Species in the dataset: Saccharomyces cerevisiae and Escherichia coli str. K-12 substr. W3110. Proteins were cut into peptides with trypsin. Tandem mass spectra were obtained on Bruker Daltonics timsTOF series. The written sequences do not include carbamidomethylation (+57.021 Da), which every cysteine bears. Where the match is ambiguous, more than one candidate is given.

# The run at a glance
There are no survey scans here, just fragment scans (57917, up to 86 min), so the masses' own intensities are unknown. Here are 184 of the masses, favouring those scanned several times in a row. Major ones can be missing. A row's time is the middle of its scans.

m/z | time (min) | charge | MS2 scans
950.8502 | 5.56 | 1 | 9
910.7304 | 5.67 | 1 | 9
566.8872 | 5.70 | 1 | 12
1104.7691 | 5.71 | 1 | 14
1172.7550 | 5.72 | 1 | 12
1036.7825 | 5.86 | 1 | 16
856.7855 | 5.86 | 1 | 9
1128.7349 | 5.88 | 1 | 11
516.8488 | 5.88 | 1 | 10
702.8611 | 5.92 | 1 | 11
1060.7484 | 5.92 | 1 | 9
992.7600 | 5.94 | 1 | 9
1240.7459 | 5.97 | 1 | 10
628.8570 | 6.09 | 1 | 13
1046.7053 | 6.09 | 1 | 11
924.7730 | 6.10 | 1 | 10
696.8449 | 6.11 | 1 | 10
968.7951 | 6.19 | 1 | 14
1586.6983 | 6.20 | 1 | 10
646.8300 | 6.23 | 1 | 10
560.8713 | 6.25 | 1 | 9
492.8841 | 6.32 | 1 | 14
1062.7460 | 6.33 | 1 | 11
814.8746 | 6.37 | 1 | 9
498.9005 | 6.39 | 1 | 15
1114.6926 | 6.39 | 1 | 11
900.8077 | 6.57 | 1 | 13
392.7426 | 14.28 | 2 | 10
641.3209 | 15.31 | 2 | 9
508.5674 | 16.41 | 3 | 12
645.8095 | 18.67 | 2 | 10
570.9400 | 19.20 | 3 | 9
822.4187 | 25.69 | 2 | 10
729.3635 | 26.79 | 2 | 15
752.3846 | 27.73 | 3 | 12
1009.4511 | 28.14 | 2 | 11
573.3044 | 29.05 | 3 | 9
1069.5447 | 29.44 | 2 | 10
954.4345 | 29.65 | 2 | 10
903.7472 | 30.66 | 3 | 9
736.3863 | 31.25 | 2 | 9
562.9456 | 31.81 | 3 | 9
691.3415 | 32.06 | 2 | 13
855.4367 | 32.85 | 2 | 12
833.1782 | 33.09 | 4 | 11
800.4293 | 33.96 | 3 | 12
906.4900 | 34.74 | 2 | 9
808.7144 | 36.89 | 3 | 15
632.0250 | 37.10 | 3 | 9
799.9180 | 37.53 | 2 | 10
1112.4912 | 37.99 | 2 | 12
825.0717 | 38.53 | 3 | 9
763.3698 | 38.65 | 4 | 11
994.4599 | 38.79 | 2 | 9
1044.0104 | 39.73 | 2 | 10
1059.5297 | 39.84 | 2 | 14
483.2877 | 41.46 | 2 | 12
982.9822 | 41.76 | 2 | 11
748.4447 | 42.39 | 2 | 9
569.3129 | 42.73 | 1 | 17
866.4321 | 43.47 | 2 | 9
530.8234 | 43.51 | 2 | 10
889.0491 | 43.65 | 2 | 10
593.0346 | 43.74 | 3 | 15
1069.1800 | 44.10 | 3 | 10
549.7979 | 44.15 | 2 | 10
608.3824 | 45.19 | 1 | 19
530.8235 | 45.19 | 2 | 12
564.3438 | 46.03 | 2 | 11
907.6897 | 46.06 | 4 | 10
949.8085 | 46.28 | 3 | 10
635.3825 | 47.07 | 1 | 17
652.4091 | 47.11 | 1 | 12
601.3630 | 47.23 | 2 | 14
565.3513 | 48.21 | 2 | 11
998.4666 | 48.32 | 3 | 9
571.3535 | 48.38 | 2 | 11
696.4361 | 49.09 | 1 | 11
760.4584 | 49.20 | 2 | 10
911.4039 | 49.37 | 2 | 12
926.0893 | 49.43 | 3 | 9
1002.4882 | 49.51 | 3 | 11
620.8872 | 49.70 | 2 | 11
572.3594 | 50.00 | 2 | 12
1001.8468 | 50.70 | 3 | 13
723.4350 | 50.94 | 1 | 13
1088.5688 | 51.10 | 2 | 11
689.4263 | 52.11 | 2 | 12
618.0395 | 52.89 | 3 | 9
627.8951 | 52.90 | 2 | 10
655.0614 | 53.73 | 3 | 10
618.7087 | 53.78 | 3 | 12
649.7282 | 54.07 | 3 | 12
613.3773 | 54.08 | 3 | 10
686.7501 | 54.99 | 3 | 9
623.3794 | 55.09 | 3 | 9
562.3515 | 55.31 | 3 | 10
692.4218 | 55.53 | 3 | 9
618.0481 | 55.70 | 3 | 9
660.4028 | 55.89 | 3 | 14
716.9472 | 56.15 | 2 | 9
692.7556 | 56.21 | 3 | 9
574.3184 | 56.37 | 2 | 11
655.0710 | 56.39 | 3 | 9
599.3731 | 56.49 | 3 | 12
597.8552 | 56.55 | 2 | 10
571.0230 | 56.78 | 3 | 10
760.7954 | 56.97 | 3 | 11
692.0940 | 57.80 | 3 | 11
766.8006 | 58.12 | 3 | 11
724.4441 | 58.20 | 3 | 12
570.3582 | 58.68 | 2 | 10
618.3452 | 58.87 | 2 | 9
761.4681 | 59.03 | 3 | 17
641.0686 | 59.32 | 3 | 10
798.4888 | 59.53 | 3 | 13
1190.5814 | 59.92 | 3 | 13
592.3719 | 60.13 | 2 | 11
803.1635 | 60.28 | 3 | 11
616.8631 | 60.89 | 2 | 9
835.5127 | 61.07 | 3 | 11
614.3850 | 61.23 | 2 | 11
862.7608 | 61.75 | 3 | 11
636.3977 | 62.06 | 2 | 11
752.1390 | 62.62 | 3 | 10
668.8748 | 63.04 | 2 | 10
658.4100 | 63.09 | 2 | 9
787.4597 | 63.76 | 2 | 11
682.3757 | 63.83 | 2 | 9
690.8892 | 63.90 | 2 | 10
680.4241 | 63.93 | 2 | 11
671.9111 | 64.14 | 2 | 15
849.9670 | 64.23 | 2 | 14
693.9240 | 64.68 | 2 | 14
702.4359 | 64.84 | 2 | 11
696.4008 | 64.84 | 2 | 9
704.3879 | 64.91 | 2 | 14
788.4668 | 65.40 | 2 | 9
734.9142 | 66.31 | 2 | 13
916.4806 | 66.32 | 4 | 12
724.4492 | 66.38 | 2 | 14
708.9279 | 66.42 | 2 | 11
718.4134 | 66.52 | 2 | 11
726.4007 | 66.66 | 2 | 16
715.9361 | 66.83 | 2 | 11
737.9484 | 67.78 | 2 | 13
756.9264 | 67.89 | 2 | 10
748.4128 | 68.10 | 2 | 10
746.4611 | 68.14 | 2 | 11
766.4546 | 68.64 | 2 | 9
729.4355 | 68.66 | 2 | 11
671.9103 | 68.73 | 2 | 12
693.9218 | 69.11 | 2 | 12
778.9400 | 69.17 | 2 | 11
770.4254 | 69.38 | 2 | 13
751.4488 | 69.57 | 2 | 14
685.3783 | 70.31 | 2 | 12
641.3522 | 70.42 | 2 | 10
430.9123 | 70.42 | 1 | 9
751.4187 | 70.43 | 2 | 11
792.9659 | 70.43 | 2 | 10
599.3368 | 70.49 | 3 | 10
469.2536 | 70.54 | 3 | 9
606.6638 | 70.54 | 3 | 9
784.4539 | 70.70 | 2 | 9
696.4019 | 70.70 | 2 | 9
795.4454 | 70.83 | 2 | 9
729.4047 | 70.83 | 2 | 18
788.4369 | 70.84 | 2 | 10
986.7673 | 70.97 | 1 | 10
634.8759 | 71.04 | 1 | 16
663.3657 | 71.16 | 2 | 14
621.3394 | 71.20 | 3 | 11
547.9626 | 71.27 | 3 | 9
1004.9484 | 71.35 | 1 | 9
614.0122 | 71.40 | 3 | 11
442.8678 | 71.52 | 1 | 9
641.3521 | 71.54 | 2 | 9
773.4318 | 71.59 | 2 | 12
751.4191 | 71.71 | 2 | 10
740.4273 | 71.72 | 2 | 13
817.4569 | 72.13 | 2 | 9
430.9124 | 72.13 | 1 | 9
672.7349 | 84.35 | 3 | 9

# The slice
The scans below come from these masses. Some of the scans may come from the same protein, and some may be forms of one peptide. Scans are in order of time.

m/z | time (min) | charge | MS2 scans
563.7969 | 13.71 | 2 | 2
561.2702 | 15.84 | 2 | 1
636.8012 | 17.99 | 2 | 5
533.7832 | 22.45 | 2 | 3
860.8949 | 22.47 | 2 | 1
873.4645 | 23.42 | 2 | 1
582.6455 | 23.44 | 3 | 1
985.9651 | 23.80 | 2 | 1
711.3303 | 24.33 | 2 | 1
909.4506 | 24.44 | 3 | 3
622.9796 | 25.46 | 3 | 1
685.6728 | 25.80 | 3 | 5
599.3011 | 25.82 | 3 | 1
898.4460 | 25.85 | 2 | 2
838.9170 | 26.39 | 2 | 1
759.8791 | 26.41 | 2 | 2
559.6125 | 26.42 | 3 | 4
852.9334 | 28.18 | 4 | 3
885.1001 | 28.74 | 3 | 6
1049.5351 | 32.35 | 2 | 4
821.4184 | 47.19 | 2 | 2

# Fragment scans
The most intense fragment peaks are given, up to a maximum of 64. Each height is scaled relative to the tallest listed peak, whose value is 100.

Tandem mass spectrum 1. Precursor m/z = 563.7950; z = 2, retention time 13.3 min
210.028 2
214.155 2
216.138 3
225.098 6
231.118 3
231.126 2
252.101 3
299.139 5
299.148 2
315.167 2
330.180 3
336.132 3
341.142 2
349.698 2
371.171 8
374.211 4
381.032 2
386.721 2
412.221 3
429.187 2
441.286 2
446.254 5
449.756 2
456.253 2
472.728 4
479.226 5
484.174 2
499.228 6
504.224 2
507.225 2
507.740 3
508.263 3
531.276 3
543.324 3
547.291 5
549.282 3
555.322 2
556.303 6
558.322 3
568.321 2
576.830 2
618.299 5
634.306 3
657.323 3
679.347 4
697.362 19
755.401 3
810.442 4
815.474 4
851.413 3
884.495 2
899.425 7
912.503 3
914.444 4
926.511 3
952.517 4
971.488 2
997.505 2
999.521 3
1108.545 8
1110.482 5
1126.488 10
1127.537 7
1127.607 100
Fragment assignments:
371.171 → y3 +HSQ
697.362 → y6 +PTK
810.442 → y7 +I
456.253 → y8^2 +T
679.347 → y6-H2O
299.139 → b3-H2O
412.221 → b4-H2O
Match: NTTIPTKHSQ - 0.75; or something else - 0.25
From: Chaperone protein DnaK (dnaK, P0A6Z0), if the peptide is right

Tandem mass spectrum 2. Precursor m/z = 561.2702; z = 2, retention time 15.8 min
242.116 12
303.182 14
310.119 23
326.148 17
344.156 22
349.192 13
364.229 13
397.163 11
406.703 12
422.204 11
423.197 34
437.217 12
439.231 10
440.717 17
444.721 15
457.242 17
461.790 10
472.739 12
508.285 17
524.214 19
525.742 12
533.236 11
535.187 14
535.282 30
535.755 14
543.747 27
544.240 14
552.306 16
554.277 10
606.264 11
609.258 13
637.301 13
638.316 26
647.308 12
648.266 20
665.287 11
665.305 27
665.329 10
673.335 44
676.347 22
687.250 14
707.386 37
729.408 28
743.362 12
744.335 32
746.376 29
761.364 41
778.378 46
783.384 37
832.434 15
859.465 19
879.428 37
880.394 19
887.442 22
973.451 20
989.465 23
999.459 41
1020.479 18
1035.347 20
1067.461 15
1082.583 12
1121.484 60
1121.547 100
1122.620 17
Fragment assignments:
344.156 → y3 +HST
457.242 → y4 +L
707.386 → y6 +HL
879.428 → y8 +GD
665.305 → b6
778.378 → b7 +L
326.148 → y3-H2O
439.231 → y4-H2O
552.306 → y5-H2O
989.465 → y9-H2O
535.187 → b5-NH3
648.266 → b6-NH3
761.364 → b7-NH3
423.197 → int. GDHL
Match: NQGDHLLHST - 0.60; or something else - 0.40
From: Chaperone protein DnaK (dnaK, P0A6Z0), if the peptide is right

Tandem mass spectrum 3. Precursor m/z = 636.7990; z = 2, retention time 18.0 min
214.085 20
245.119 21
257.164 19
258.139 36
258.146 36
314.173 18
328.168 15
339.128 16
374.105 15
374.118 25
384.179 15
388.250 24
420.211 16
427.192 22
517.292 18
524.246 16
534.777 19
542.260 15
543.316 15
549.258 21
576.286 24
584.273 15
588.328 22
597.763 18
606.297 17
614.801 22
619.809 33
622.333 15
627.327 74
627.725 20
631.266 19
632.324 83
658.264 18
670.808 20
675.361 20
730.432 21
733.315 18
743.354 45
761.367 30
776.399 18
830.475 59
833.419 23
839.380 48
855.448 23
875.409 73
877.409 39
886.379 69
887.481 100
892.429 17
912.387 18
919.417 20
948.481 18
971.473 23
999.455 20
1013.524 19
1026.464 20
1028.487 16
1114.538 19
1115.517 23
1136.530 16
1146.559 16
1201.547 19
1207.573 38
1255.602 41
Fragment assignments:
388.250 → y3 +IQK
517.292 → y4 +E
632.324 → y5 +D
761.367 → y6 +E
875.409 → y7 +N
1114.538 → y10 +S[Dehydrated]GL
258.146 → y2-NH3
743.354 → y6-H2O
971.473 → y8-NH3
1028.487 → y9-NH3
549.258 → y10-NH3^2
374.118 → int. EDE
Match: ASS[Dehydrated]GLNEDEIQK - 0.70; or AS[Dehydrated]SGLNEDEIQK - 0.20
These differ only in where the modification sits.
From: Chaperone protein DnaK (dnaK, P0A6Z0)

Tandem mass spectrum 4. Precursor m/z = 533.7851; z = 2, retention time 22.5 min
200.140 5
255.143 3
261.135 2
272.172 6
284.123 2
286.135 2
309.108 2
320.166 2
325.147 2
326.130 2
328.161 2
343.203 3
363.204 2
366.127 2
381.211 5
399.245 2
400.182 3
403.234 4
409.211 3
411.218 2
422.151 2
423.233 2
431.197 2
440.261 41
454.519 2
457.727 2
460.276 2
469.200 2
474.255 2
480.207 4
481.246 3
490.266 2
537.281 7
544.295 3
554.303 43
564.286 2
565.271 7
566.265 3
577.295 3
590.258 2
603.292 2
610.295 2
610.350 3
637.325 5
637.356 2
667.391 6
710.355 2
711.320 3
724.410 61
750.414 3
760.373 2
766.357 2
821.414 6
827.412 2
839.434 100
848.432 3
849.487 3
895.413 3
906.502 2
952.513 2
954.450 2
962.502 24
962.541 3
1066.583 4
Fragment assignments:
272.172 → y2 +PR
440.261 → y4 +PA
554.303 → y5 +N
667.391 → y6 +I
724.410 → y7 +G
839.434 → y8 +D
952.513 → y9 +L
400.182 → b4
255.143 → y2-NH3
423.233 → y4-NH3
537.281 → y5-NH3
411.218 → y8-H2O^2
325.147 → b3-H2O
326.130 → b3-NH3
200.140 → a2
Match: NLDGINPAPR - 0.99
From: Chaperone protein DnaK (dnaK, P0A6Z0)

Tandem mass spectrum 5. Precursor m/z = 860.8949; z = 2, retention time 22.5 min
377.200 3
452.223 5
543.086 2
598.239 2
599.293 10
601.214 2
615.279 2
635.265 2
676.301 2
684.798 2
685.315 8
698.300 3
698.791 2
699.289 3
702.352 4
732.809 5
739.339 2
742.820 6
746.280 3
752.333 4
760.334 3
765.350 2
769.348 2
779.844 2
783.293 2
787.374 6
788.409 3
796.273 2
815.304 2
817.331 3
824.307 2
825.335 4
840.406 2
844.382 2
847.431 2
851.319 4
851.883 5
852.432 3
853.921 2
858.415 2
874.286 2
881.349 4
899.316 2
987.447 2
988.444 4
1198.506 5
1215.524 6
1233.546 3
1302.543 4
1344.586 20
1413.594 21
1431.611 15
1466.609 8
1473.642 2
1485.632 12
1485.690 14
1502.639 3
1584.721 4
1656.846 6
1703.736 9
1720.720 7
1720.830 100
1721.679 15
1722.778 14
Fragment assignments:
377.200 → y4
452.223 → b4
599.293 → b5 +F
787.374 → b7 +ST
858.415 → b8 +A
987.447 → b9 +E
1344.586 → b12 +DNQ
1431.611 → b13 +S
1502.639 → b14 +A
769.348 → b7-H2O
840.406 → b8-H2O
1198.506 → b11-H2O
1413.594 → b13-H2O
1485.632 → b14-NH3
742.820 → b14-H2O^2
1584.721 → b15-NH3
851.883 → precursor-H2O^2
Match: HSQVFSTAEDNQSAVT - 0.99
From: Chaperone protein DnaK (dnaK, P0A6Z0)

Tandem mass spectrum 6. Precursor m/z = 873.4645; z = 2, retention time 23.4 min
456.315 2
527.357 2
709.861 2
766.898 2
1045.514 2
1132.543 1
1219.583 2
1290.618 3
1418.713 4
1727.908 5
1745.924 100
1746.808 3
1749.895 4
Fragment assignments:
1045.514 → y9
1132.543 → y10 +S
1219.583 → y11 +S
1290.618 → y12 +A
1418.713 → y13 +K
709.861 → y13^2
456.315 → b4
527.357 → b5 +A
1745.924 → precursor
Match: ITIKASSGLNEDEIQK - 0.90
From: Chaperone protein DnaK (dnaK, P0A6Z0)

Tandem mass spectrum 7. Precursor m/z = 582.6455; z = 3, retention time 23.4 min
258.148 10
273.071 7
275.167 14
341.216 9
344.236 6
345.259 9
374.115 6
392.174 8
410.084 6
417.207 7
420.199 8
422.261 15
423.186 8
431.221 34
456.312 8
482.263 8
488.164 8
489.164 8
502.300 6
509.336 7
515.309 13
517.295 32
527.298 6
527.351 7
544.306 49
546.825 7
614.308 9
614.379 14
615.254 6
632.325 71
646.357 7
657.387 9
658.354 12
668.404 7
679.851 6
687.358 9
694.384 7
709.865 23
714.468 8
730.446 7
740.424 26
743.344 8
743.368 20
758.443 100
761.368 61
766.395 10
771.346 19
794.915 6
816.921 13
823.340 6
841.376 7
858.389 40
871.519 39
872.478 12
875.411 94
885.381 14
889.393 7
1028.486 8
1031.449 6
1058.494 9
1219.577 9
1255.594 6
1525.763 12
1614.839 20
The same neutral mass as scan 6, in a different charge state and at about the same time. Shared peaks include that scan's b4, b5, y11 and y13^2.
Fragment assignments:
275.167 → y2 +QK
517.295 → y4 +EI
632.325 → y5 +D
761.368 → y6 +E
875.411 → y7 +N
1219.577 → y11
709.865 → y13^2 +KA
766.395 → y14^2 +I
816.921 → y15^2 +T
456.312 → b4
527.351 → b5 +A
614.379 → b6 +S
758.443 → b8 +SG
871.519 → b9 +L
679.851 → b13^2
258.148 → y2-NH3
614.308 → y5-H2O
743.368 → y6-H2O
858.389 → y7-NH3
1028.486 → y9-NH3
1614.839 → y15-H2O
509.336 → b5-H2O
740.424 → b8-H2O
730.446 → a8
374.115 → int. EDE
Match: ITIKASSGLNEDEIQK - 0.99
From: Chaperone protein DnaK (dnaK, P0A6Z0)

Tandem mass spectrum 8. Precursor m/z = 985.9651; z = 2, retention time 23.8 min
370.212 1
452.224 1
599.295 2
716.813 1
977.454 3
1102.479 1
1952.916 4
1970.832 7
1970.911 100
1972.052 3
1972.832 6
Fragment assignments:
370.212 → y3 +TIH
452.224 → b4
599.295 → b5 +F
1102.479 → b10
977.454 → precursor-NH3^2
1970.911 → precursor
Match: HSQVFSTAEDNQSAVTIH - 0.60; or something else - 0.40
From: Chaperone protein DnaK (dnaK, P0A6Z0), if the peptide is right

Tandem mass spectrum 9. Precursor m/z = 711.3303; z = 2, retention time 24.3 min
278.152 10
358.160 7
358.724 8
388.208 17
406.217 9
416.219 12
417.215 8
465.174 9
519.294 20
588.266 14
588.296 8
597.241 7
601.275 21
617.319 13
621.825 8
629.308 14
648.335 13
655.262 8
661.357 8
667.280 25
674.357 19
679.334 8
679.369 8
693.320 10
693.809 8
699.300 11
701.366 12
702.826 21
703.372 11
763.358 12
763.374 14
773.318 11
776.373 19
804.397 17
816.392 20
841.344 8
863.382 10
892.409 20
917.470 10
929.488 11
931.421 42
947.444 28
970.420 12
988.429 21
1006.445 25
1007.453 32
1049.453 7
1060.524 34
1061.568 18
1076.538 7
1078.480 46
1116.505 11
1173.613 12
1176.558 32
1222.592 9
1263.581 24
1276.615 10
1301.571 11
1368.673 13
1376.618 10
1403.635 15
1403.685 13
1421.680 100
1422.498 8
Fragment assignments:
278.152 → y2 +KM
406.217 → y3 +Q
519.294 → y4 +I
648.335 → y5 +E
763.358 → y6 +D
892.409 → y7 +E
1006.445 → y8 +N
1176.558 → y10 +GL
1263.581 → y11 +S
416.219 → b5
988.429 → y8-H2O
702.826 → precursor-NH3^2
358.160 → int. DEI
Match: ASSGLNEDEIQKM - 0.99
From: Chaperone protein DnaK (dnaK, P0A6Z0)

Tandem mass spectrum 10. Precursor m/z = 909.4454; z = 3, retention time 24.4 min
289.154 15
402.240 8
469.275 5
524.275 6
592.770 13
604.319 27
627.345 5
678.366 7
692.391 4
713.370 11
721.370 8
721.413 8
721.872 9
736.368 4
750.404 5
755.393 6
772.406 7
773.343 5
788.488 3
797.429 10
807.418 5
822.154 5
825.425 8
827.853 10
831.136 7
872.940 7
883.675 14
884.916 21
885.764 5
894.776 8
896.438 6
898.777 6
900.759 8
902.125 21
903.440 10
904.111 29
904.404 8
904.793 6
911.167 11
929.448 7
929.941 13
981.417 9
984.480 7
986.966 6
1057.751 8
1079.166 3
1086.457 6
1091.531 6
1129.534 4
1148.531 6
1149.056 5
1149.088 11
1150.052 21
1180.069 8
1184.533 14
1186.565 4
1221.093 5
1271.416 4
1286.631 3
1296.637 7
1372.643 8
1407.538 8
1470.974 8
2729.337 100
Fragment assignments:
469.275 → y4
627.345 → y6 +SA
755.393 → y7 +Q
984.480 → y9 +DN
1184.533 → y11 +AE
592.770 → y11^2
1372.643 → y13 +ST
1149.056 → y21^2
604.319 → b11^2
721.370 → b13^2 +FS
807.418 → b15^2 +TA
929.448 → b17^2 +ED
1129.534 → b21^2
1091.531 → b10-NH3
1221.093 → b23-NH3^2
289.154 → a3
903.440 → precursor-H2O^3
721.872 → b13^2+i
Match: NTTIPTKHSQVFSTAEDNQSAVTIH - 0.90
From: Chaperone protein DnaK (dnaK, P0A6Z0)

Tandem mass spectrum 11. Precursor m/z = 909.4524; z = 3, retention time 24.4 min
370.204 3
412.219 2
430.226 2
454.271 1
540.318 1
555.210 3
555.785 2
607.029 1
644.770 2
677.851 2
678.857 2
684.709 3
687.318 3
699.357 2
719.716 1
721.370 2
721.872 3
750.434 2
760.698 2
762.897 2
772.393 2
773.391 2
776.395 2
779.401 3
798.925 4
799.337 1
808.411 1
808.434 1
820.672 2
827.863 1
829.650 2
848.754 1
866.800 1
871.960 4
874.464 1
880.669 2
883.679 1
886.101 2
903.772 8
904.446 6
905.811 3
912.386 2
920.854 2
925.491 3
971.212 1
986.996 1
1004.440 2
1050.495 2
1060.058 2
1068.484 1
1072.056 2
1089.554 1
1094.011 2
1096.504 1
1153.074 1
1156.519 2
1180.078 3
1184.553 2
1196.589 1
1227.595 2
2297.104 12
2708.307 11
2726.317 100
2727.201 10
Fragment assignments:
370.204 → y3 +TIH
540.318 → y5 +AV
1184.553 → y11
2297.104 → y21
430.226 → b4
677.851 → b12^2
721.370 → b13^2 +S
1050.495 → b19^2
1094.011 → b20^2 +S
1196.589 → y22-H2O^2
412.219 → b4-H2O
762.897 → b14-H2O^2
903.772 → precursor-NH3^3
2726.317 → precursor
Match: NTTIPTKHSQVFSTAEDNQSAVTIH - 0.90
From: Chaperone protein DnaK (dnaK, P0A6Z0)

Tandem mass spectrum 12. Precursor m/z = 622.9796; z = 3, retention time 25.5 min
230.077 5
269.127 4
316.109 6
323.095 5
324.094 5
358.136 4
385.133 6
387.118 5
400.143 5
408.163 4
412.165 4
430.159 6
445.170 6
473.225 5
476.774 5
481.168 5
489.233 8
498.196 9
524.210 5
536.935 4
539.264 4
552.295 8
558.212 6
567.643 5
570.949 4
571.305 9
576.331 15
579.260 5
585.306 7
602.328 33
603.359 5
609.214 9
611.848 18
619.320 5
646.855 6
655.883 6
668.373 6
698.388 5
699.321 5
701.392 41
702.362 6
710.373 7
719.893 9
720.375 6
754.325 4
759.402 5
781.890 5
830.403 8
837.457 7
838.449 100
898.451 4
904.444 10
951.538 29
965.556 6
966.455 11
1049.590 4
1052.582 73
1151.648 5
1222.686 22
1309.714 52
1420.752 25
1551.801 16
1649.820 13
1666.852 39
Fragment assignments:
489.233 → y4
602.328 → y5 +L
701.392 → y6 +V
838.449 → y7 +H
951.538 → y8 +I
1052.582 → y9 +T
1151.648 → y10 +V
576.331 → y10^2
1222.686 → y11 +A
611.848 → y11^2
1309.714 → y12 +S
1551.801 → y14 +NQ
1666.852 → y15 +D
898.451 → y16^2 +E
316.109 → b3 +AED
430.159 → b4 +N
558.212 → b5 +Q
585.306 → y5-NH3
646.855 → y12-NH3^2
1420.752 → y13-NH3
1649.820 → y15-NH3
230.077 → int. DN
358.136 → int. DNQ
445.170 → int. DNQS
Match: AEDNQSAVTIHVLQGER - 0.99
From: Chaperone protein DnaK (dnaK, P0A6Z0)

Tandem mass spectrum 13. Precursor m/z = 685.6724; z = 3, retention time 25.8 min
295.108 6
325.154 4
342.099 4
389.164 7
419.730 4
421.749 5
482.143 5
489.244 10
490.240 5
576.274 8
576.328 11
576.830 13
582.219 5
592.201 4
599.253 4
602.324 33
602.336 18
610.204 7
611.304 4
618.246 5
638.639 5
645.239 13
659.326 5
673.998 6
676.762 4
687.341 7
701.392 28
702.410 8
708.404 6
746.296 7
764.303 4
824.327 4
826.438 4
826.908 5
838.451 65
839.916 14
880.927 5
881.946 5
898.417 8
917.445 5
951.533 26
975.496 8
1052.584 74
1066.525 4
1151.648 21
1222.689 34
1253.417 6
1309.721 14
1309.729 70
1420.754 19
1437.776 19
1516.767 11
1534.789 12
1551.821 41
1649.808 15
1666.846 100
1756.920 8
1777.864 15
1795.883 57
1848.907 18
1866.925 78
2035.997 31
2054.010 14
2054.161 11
Compared with scan 12, this peptide measures about 188.08 Da heavier. Shared peaks include scan 12's y8, y9, y10, y10^2, y11, y12, y14 and y15. Shifted by that mass: that scan's b5 to 746.296 (b7 here).
Fragment assignments:
489.244 → y4
602.324 → y5 +L
701.392 → y6 +V
838.451 → y7 +H
419.730 → y7^2
951.533 → y8 +I
1052.584 → y9 +T
1151.648 → y10 +V
576.328 → y10^2
1222.689 → y11 +A
1309.721 → y12 +S
1437.776 → y13 +Q
1551.821 → y14 +N
1666.846 → y15 +D
1795.883 → y16 +E
1866.925 → y17 +A
389.164 → b4
746.296 → b7 +DNQ
1420.754 → y13-NH3
1534.789 → y14-NH3
1649.808 → y15-NH3
1777.864 → y16-H2O
1848.907 → y17-H2O
576.830 → y10^2+i
Match: STAEDNQSAVTIHVLQGER - 0.99
From: Chaperone protein DnaK (dnaK, P0A6Z0)

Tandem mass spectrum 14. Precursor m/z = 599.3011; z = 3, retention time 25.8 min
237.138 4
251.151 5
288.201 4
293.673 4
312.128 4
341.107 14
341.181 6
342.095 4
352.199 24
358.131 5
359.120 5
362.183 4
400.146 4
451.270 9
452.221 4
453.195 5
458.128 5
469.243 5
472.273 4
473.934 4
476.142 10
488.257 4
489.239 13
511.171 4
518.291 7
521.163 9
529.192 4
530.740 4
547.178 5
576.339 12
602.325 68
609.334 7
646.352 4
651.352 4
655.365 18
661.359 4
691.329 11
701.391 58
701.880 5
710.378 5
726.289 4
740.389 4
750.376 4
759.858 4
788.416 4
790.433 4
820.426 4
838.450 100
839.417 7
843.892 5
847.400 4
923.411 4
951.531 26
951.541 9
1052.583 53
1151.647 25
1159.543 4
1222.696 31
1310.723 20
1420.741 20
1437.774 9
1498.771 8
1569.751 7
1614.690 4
Against scan 12, this peptide measures about 71.04 Da lighter. Recurring here: scan 12's y5, y6, y7, y8, y9, y10, y10^2 and y11. Moved by the same mass: scan 12's b4 to 359.120 (b3 here).
Fragment assignments:
489.239 → y4
602.325 → y5 +L
701.391 → y6 +V
838.450 → y7 +H
951.541 → y8 +I
1052.583 → y9 +T
1151.647 → y10 +V
576.339 → y10^2
1222.696 → y11 +A
655.365 → y12^2 +S
1437.774 → y13 +Q
359.120 → b3 +EDN
820.426 → y7-H2O
518.291 → y9-NH3^2
646.352 → y12-H2O^2
1420.741 → y13-NH3
710.378 → y13-H2O^2
341.107 → b3-H2O
342.095 → b3-NH3
251.151 → int. IH
352.199 → int. TIH
Match: EDNQSAVTIHVLQGER - 0.99
From: Chaperone protein DnaK (dnaK, P0A6Z0)

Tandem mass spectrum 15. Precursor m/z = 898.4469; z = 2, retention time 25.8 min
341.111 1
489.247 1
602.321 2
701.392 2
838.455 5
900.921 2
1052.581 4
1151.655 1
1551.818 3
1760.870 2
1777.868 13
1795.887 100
The same neutral mass as scan 14, in a different charge state and at about the same time. Shared peaks include scan 14's y4, y5, y6, y7, y9 and y10.
Fragment assignments:
489.247 → y4
602.321 → y5 +L
701.392 → y6 +V
838.455 → y7 +H
1052.581 → y9 +TI
1151.655 → y10 +V
1551.818 → y14
341.111 → b3-H2O
1795.887 → precursor
Match: EDNQSAVTIHVLQGER - 0.90
From: Chaperone protein DnaK (dnaK, P0A6Z0)

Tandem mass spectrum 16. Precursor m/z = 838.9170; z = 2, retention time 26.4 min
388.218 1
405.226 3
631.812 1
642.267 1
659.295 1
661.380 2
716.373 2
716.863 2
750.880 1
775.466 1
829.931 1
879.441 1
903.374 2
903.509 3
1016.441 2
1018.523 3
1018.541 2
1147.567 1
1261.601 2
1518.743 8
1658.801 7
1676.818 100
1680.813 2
Relative to scan 9, this peptide measures about 255.17 Da heavier. Shifted by that mass: that scan's y3 to 661.380 (y5 here), y5 to 903.509 (y7 here), y6 to 1018.541 (y8 here), y7 to 1147.567 (y9 here), y8 to 1261.601 (y10 here).
Fragment assignments:
405.226 → y3 +MVR
661.380 → y5 +QK
903.509 → y7 +EI
1018.541 → y8 +D
1147.567 → y9 +E
1261.601 → y10 +N
716.373 → y12^2 +GL
1518.743 → y13 +S
659.295 → b7
903.374 → b9 +DE
1016.441 → b10 +I
750.880 → y13-H2O^2
642.267 → b7-NH3
1676.818 → precursor
Match: ASSGLNEDEIQKMVR - 0.99
From: Chaperone protein DnaK (dnaK, P0A6Z0)

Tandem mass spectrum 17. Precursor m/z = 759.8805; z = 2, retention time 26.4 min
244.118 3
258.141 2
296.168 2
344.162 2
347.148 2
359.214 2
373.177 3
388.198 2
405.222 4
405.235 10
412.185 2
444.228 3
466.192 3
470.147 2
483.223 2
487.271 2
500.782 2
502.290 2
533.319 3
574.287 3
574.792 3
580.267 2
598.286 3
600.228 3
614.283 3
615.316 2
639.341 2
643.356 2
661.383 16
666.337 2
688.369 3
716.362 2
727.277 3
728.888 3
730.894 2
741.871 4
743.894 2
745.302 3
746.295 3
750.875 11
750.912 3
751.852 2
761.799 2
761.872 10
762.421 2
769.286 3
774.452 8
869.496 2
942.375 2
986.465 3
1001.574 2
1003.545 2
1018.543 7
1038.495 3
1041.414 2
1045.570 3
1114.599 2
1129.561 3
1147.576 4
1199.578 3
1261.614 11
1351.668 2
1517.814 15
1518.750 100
Against scan 16, the neutral mass is about 158.07 Da lighter. Shared peaks include that scan's y3, y5, y8, y9, y10 and y12^2. Shifted by that mass: that scan's b9 to 745.302 (b7 here).
Fragment assignments:
405.222 → y3 +MVR
533.319 → y4 +K
661.383 → y5 +Q
774.452 → y6 +I
1018.543 → y8 +DE
1147.576 → y9 +E
574.287 → y9^2
1261.614 → y10 +N
716.362 → y12^2 +GL
258.141 → b3 +SGL
745.302 → b7
388.198 → y3-NH3
1129.561 → y9-H2O
483.223 → b5-H2O
727.277 → b7-H2O
614.283 → b11-H2O^2
750.875 → precursor-H2O^2
1518.750 → precursor
574.792 → y9^2+i
Match: SGLNEDEIQKMVR - 0.99
From: Chaperone protein DnaK (dnaK, P0A6Z0)

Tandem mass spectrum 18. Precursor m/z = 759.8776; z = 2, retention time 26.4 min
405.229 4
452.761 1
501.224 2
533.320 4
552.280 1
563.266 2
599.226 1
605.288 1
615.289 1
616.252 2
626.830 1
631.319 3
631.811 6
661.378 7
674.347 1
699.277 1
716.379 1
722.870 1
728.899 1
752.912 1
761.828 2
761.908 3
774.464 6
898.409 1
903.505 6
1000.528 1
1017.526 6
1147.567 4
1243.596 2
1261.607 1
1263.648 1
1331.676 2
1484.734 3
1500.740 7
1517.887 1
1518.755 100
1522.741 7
The same precursor as scan 17 and at about the same time. Recurring here: scan 17's y3, y4, y5, y6, y9, y10 and y12^2.
Fragment assignments:
405.229 → y3 +MVR
533.320 → y4 +K
661.378 → y5 +Q
774.464 → y6 +I
903.505 → y7 +E
1147.567 → y9 +ED
1261.607 → y10 +N
631.319 → y10^2
716.379 → y12^2 +GL
501.224 → b5
616.252 → b6 +D
1000.528 → y8-H2O
1243.596 → y10-H2O
599.226 → b6-NH3
1518.755 → precursor
Match: SGLNEDEIQKMVR - 0.99
From: Chaperone protein DnaK (dnaK, P0A6Z0)

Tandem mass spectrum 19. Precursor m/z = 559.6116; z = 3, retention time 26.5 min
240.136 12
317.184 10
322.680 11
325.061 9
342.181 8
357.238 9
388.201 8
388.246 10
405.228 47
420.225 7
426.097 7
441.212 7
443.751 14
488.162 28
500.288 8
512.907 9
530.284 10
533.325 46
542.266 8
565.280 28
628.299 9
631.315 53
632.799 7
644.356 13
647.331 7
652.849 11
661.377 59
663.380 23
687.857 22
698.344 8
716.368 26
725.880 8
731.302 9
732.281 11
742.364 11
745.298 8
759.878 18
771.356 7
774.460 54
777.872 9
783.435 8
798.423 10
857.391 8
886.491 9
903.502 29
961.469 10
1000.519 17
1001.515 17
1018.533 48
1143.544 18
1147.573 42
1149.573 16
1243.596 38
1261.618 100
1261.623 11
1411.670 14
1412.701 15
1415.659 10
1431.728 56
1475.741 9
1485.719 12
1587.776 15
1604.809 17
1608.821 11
The same neutral mass as scan 16, at another charge and at about the same time. Recurring here: that scan's y3, y5, y7, y8, y9, y10 and y12^2.
Fragment assignments:
405.228 → y3 +MVR
533.325 → y4 +K
661.377 → y5 +Q
774.460 → y6 +I
903.502 → y7 +E
1018.533 → y8 +D
1147.573 → y9 +E
1261.623 → y10 +N
631.315 → y10^2
687.857 → y11^2 +L
1431.728 → y12 +G
716.368 → y12^2
759.878 → y13^2 +S
388.201 → y3-NH3
644.356 → y5-NH3
322.680 → y5-NH3^2
886.491 → y7-NH3
443.751 → y7-NH3^2
1000.519 → y8-H2O
1001.515 → y8-NH3
565.280 → y9-H2O^2
1243.596 → y10-H2O
1587.776 → y14-H2O
628.299 → b12-NH3^2
488.162 → int. NEDE
Match: ASSGLNEDEIQKMVR - 0.99
From: Chaperone protein DnaK (dnaK, P0A6Z0)

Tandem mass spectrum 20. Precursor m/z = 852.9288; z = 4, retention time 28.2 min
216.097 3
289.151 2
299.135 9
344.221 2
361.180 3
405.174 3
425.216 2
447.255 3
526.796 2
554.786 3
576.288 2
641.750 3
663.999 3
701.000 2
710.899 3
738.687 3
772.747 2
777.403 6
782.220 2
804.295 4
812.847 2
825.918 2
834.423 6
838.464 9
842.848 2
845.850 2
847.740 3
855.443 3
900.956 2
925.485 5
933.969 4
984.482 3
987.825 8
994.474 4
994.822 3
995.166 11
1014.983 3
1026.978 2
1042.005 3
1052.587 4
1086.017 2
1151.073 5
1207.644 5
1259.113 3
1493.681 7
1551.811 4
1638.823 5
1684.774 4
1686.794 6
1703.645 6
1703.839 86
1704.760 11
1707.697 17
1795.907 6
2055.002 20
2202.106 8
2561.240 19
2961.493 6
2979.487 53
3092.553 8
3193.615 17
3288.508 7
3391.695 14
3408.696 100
Relative to scan 13, this peptide measures about 1353.69 Da heavier. Shared peaks include scan 13's y7, y9, y14 and y16.
Fragment assignments:
361.180 → y3 +GER
838.464 → y7
1052.587 → y9 +TI
526.796 → y9^2
1551.811 → y14
1795.907 → y16 +ED
933.969 → y17^2 +A
984.482 → y18^2 +T
2055.002 → y19 +S
2202.106 → y20 +F
1151.073 → y21^2 +V
2979.487 → y27
3092.553 → y28 +I
3193.615 → y29 +T
216.097 → b2 +NT
554.786 → b10^2
1207.644 → b11 +V
2961.493 → y27-H2O
1638.823 → y30-H2O^2
299.135 → b3-H2O
1042.005 → b19-NH3^2
289.151 → a3
3408.696 → precursor
Match: NTTIPTKHSQVFSTAEDNQSAVTIHVLQGER - 0.90
From: Chaperone protein DnaK (dnaK, P0A6Z0)

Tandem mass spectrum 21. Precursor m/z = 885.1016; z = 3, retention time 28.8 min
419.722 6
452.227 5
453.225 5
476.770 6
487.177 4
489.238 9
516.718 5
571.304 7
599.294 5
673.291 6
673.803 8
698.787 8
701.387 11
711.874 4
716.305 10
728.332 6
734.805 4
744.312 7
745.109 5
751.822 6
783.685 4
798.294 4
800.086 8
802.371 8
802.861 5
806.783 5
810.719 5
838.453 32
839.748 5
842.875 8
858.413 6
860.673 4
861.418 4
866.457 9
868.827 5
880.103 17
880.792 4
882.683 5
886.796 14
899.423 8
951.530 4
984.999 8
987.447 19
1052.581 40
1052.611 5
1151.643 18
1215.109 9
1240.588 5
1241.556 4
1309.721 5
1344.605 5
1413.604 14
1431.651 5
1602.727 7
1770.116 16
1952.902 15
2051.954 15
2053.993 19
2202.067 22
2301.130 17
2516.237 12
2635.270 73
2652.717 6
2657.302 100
Relative to scan 13, the neutral mass is about 598.29 Da heavier. Shared peaks include that scan's y4, y6, y7, y8, y9, y10 and y12. Moved by the same mass: that scan's b4 to 987.447 (b9 here), b7 to 1344.605 (b12 here).
Fragment assignments:
489.238 → y4
701.387 → y6 +VL
838.453 → y7 +H
951.530 → y8 +I
1052.581 → y9 +T
1151.643 → y10 +V
1309.721 → y12 +SA
2202.067 → y20
2301.130 → y21 +V
1215.109 → y22^2 +Q
2516.237 → y23 +S
452.227 → b4
599.294 → b5 +F
858.413 → b8 +STA
987.447 → b9 +E
1344.605 → b12 +DNQ
716.305 → b13^2 +S
751.822 → b14^2 +A
1952.902 → b18
2051.954 → b19 +V
1413.604 → b13-H2O
842.875 → b16-H2O^2
899.423 → b17-H2O^2
487.177 → int. EDNQ
Match: HSQVFSTAEDNQSAVTIHVLQGER - 0.99
From: Chaperone protein DnaK (dnaK, P0A6Z0)

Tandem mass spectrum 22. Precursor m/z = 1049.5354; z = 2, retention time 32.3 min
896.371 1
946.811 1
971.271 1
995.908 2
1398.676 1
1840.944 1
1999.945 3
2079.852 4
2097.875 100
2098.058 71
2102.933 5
Fragment assignments:
1840.944 → y17
2098.058 → precursor
Match: AADNKSLGQFNLDGINPAPR - 0.60; or something else - 0.40
From: Chaperone protein DnaK (dnaK, P0A6Z0), if the peptide is right

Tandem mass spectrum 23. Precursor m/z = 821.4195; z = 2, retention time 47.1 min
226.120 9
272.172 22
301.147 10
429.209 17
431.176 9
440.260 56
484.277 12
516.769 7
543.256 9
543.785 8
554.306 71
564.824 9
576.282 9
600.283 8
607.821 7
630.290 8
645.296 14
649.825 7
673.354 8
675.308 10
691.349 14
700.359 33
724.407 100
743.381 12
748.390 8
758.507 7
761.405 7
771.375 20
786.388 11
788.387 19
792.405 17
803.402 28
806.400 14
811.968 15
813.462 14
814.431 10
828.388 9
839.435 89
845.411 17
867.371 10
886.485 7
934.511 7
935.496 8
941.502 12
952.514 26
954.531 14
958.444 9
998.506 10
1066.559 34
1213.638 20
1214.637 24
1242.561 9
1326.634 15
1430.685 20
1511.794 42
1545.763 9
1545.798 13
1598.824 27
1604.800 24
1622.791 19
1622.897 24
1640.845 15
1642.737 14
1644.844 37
Compared with scan 4, the neutral mass is about 575.27 Da heavier. The peaks in common include that scan's y2, y4, y5, y7, y8 and y9.
Fragment assignments:
272.172 → y2 +PR
440.260 → y4 +PA
554.306 → y5 +N
724.407 → y7 +GI
839.435 → y8 +D
952.514 → y9 +L
1066.559 → y10 +N
1213.638 → y11 +F
1511.794 → y14 +LGQ
301.147 → b3 +[Carbamyl]-SLG
429.209 → b4 +Q
576.282 → b5 +F
803.402 → b7 +NL
934.511 → y9-H2O
935.496 → y9-NH3
691.349 → y13-NH3^2
226.120 → b2-H2O
786.388 → b7-NH3
958.444 → b9-NH3
1214.637 → y11+i
Match: [Carbamyl]-SLGQFNLDGINPAPR - 0.85; or something else - 0.15
From: Chaperone protein DnaK (dnaK, P0A6Z0)

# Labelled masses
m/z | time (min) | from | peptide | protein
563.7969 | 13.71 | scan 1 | NTTIPTKHSQ (uncertain) | dnaK, if the peptide is right
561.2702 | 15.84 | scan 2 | NQGDHLLHST (uncertain) | dnaK, if the peptide is right
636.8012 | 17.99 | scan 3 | ASS[Dehydrated]GLNEDEIQK (site uncertain) | dnaK
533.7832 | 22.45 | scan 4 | NLDGINPAPR | dnaK
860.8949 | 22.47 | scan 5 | HSQVFSTAEDNQSAVT | dnaK
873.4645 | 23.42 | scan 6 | ITIKASSGLNEDEIQK | dnaK
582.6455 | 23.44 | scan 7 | ITIKASSGLNEDEIQK | dnaK
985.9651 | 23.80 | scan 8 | HSQVFSTAEDNQSAVTIH (uncertain) | dnaK, if the peptide is right
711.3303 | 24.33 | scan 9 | ASSGLNEDEIQKM | dnaK
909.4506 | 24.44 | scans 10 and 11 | NTTIPTKHSQVFSTAEDNQSAVTIH | dnaK
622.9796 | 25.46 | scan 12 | AEDNQSAVTIHVLQGER | dnaK
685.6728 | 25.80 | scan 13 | STAEDNQSAVTIHVLQGER | dnaK
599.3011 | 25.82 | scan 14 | EDNQSAVTIHVLQGER | dnaK
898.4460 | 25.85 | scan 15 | EDNQSAVTIHVLQGER | dnaK
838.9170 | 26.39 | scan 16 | ASSGLNEDEIQKMVR | dnaK
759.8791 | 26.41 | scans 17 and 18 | SGLNEDEIQKMVR | dnaK
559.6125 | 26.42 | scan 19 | ASSGLNEDEIQKMVR | dnaK
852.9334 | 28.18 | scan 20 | NTTIPTKHSQVFSTAEDNQSAVTIHVLQGER | dnaK
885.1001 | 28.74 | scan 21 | HSQVFSTAEDNQSAVTIHVLQGER | dnaK
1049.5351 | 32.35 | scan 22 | AADNKSLGQFNLDGINPAPR (uncertain) | dnaK, if the peptide is right
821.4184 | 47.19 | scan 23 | [Carbamyl]-SLGQFNLDGINPAPR | dnaK

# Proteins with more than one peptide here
- Scans 3, 4, 5, 6, 7, 9, 10, 11, 12, 13, 14, 15, 16, 17, 18, 19, 20, 21 and 23: 14 peptides of Chaperone protein DnaK (dnaK, P0A6Z0). These scans cover residues 415-445, 453-467 and 499-517 of its 638 residues. Scans 1, 2, 8 and 22 may belong here too.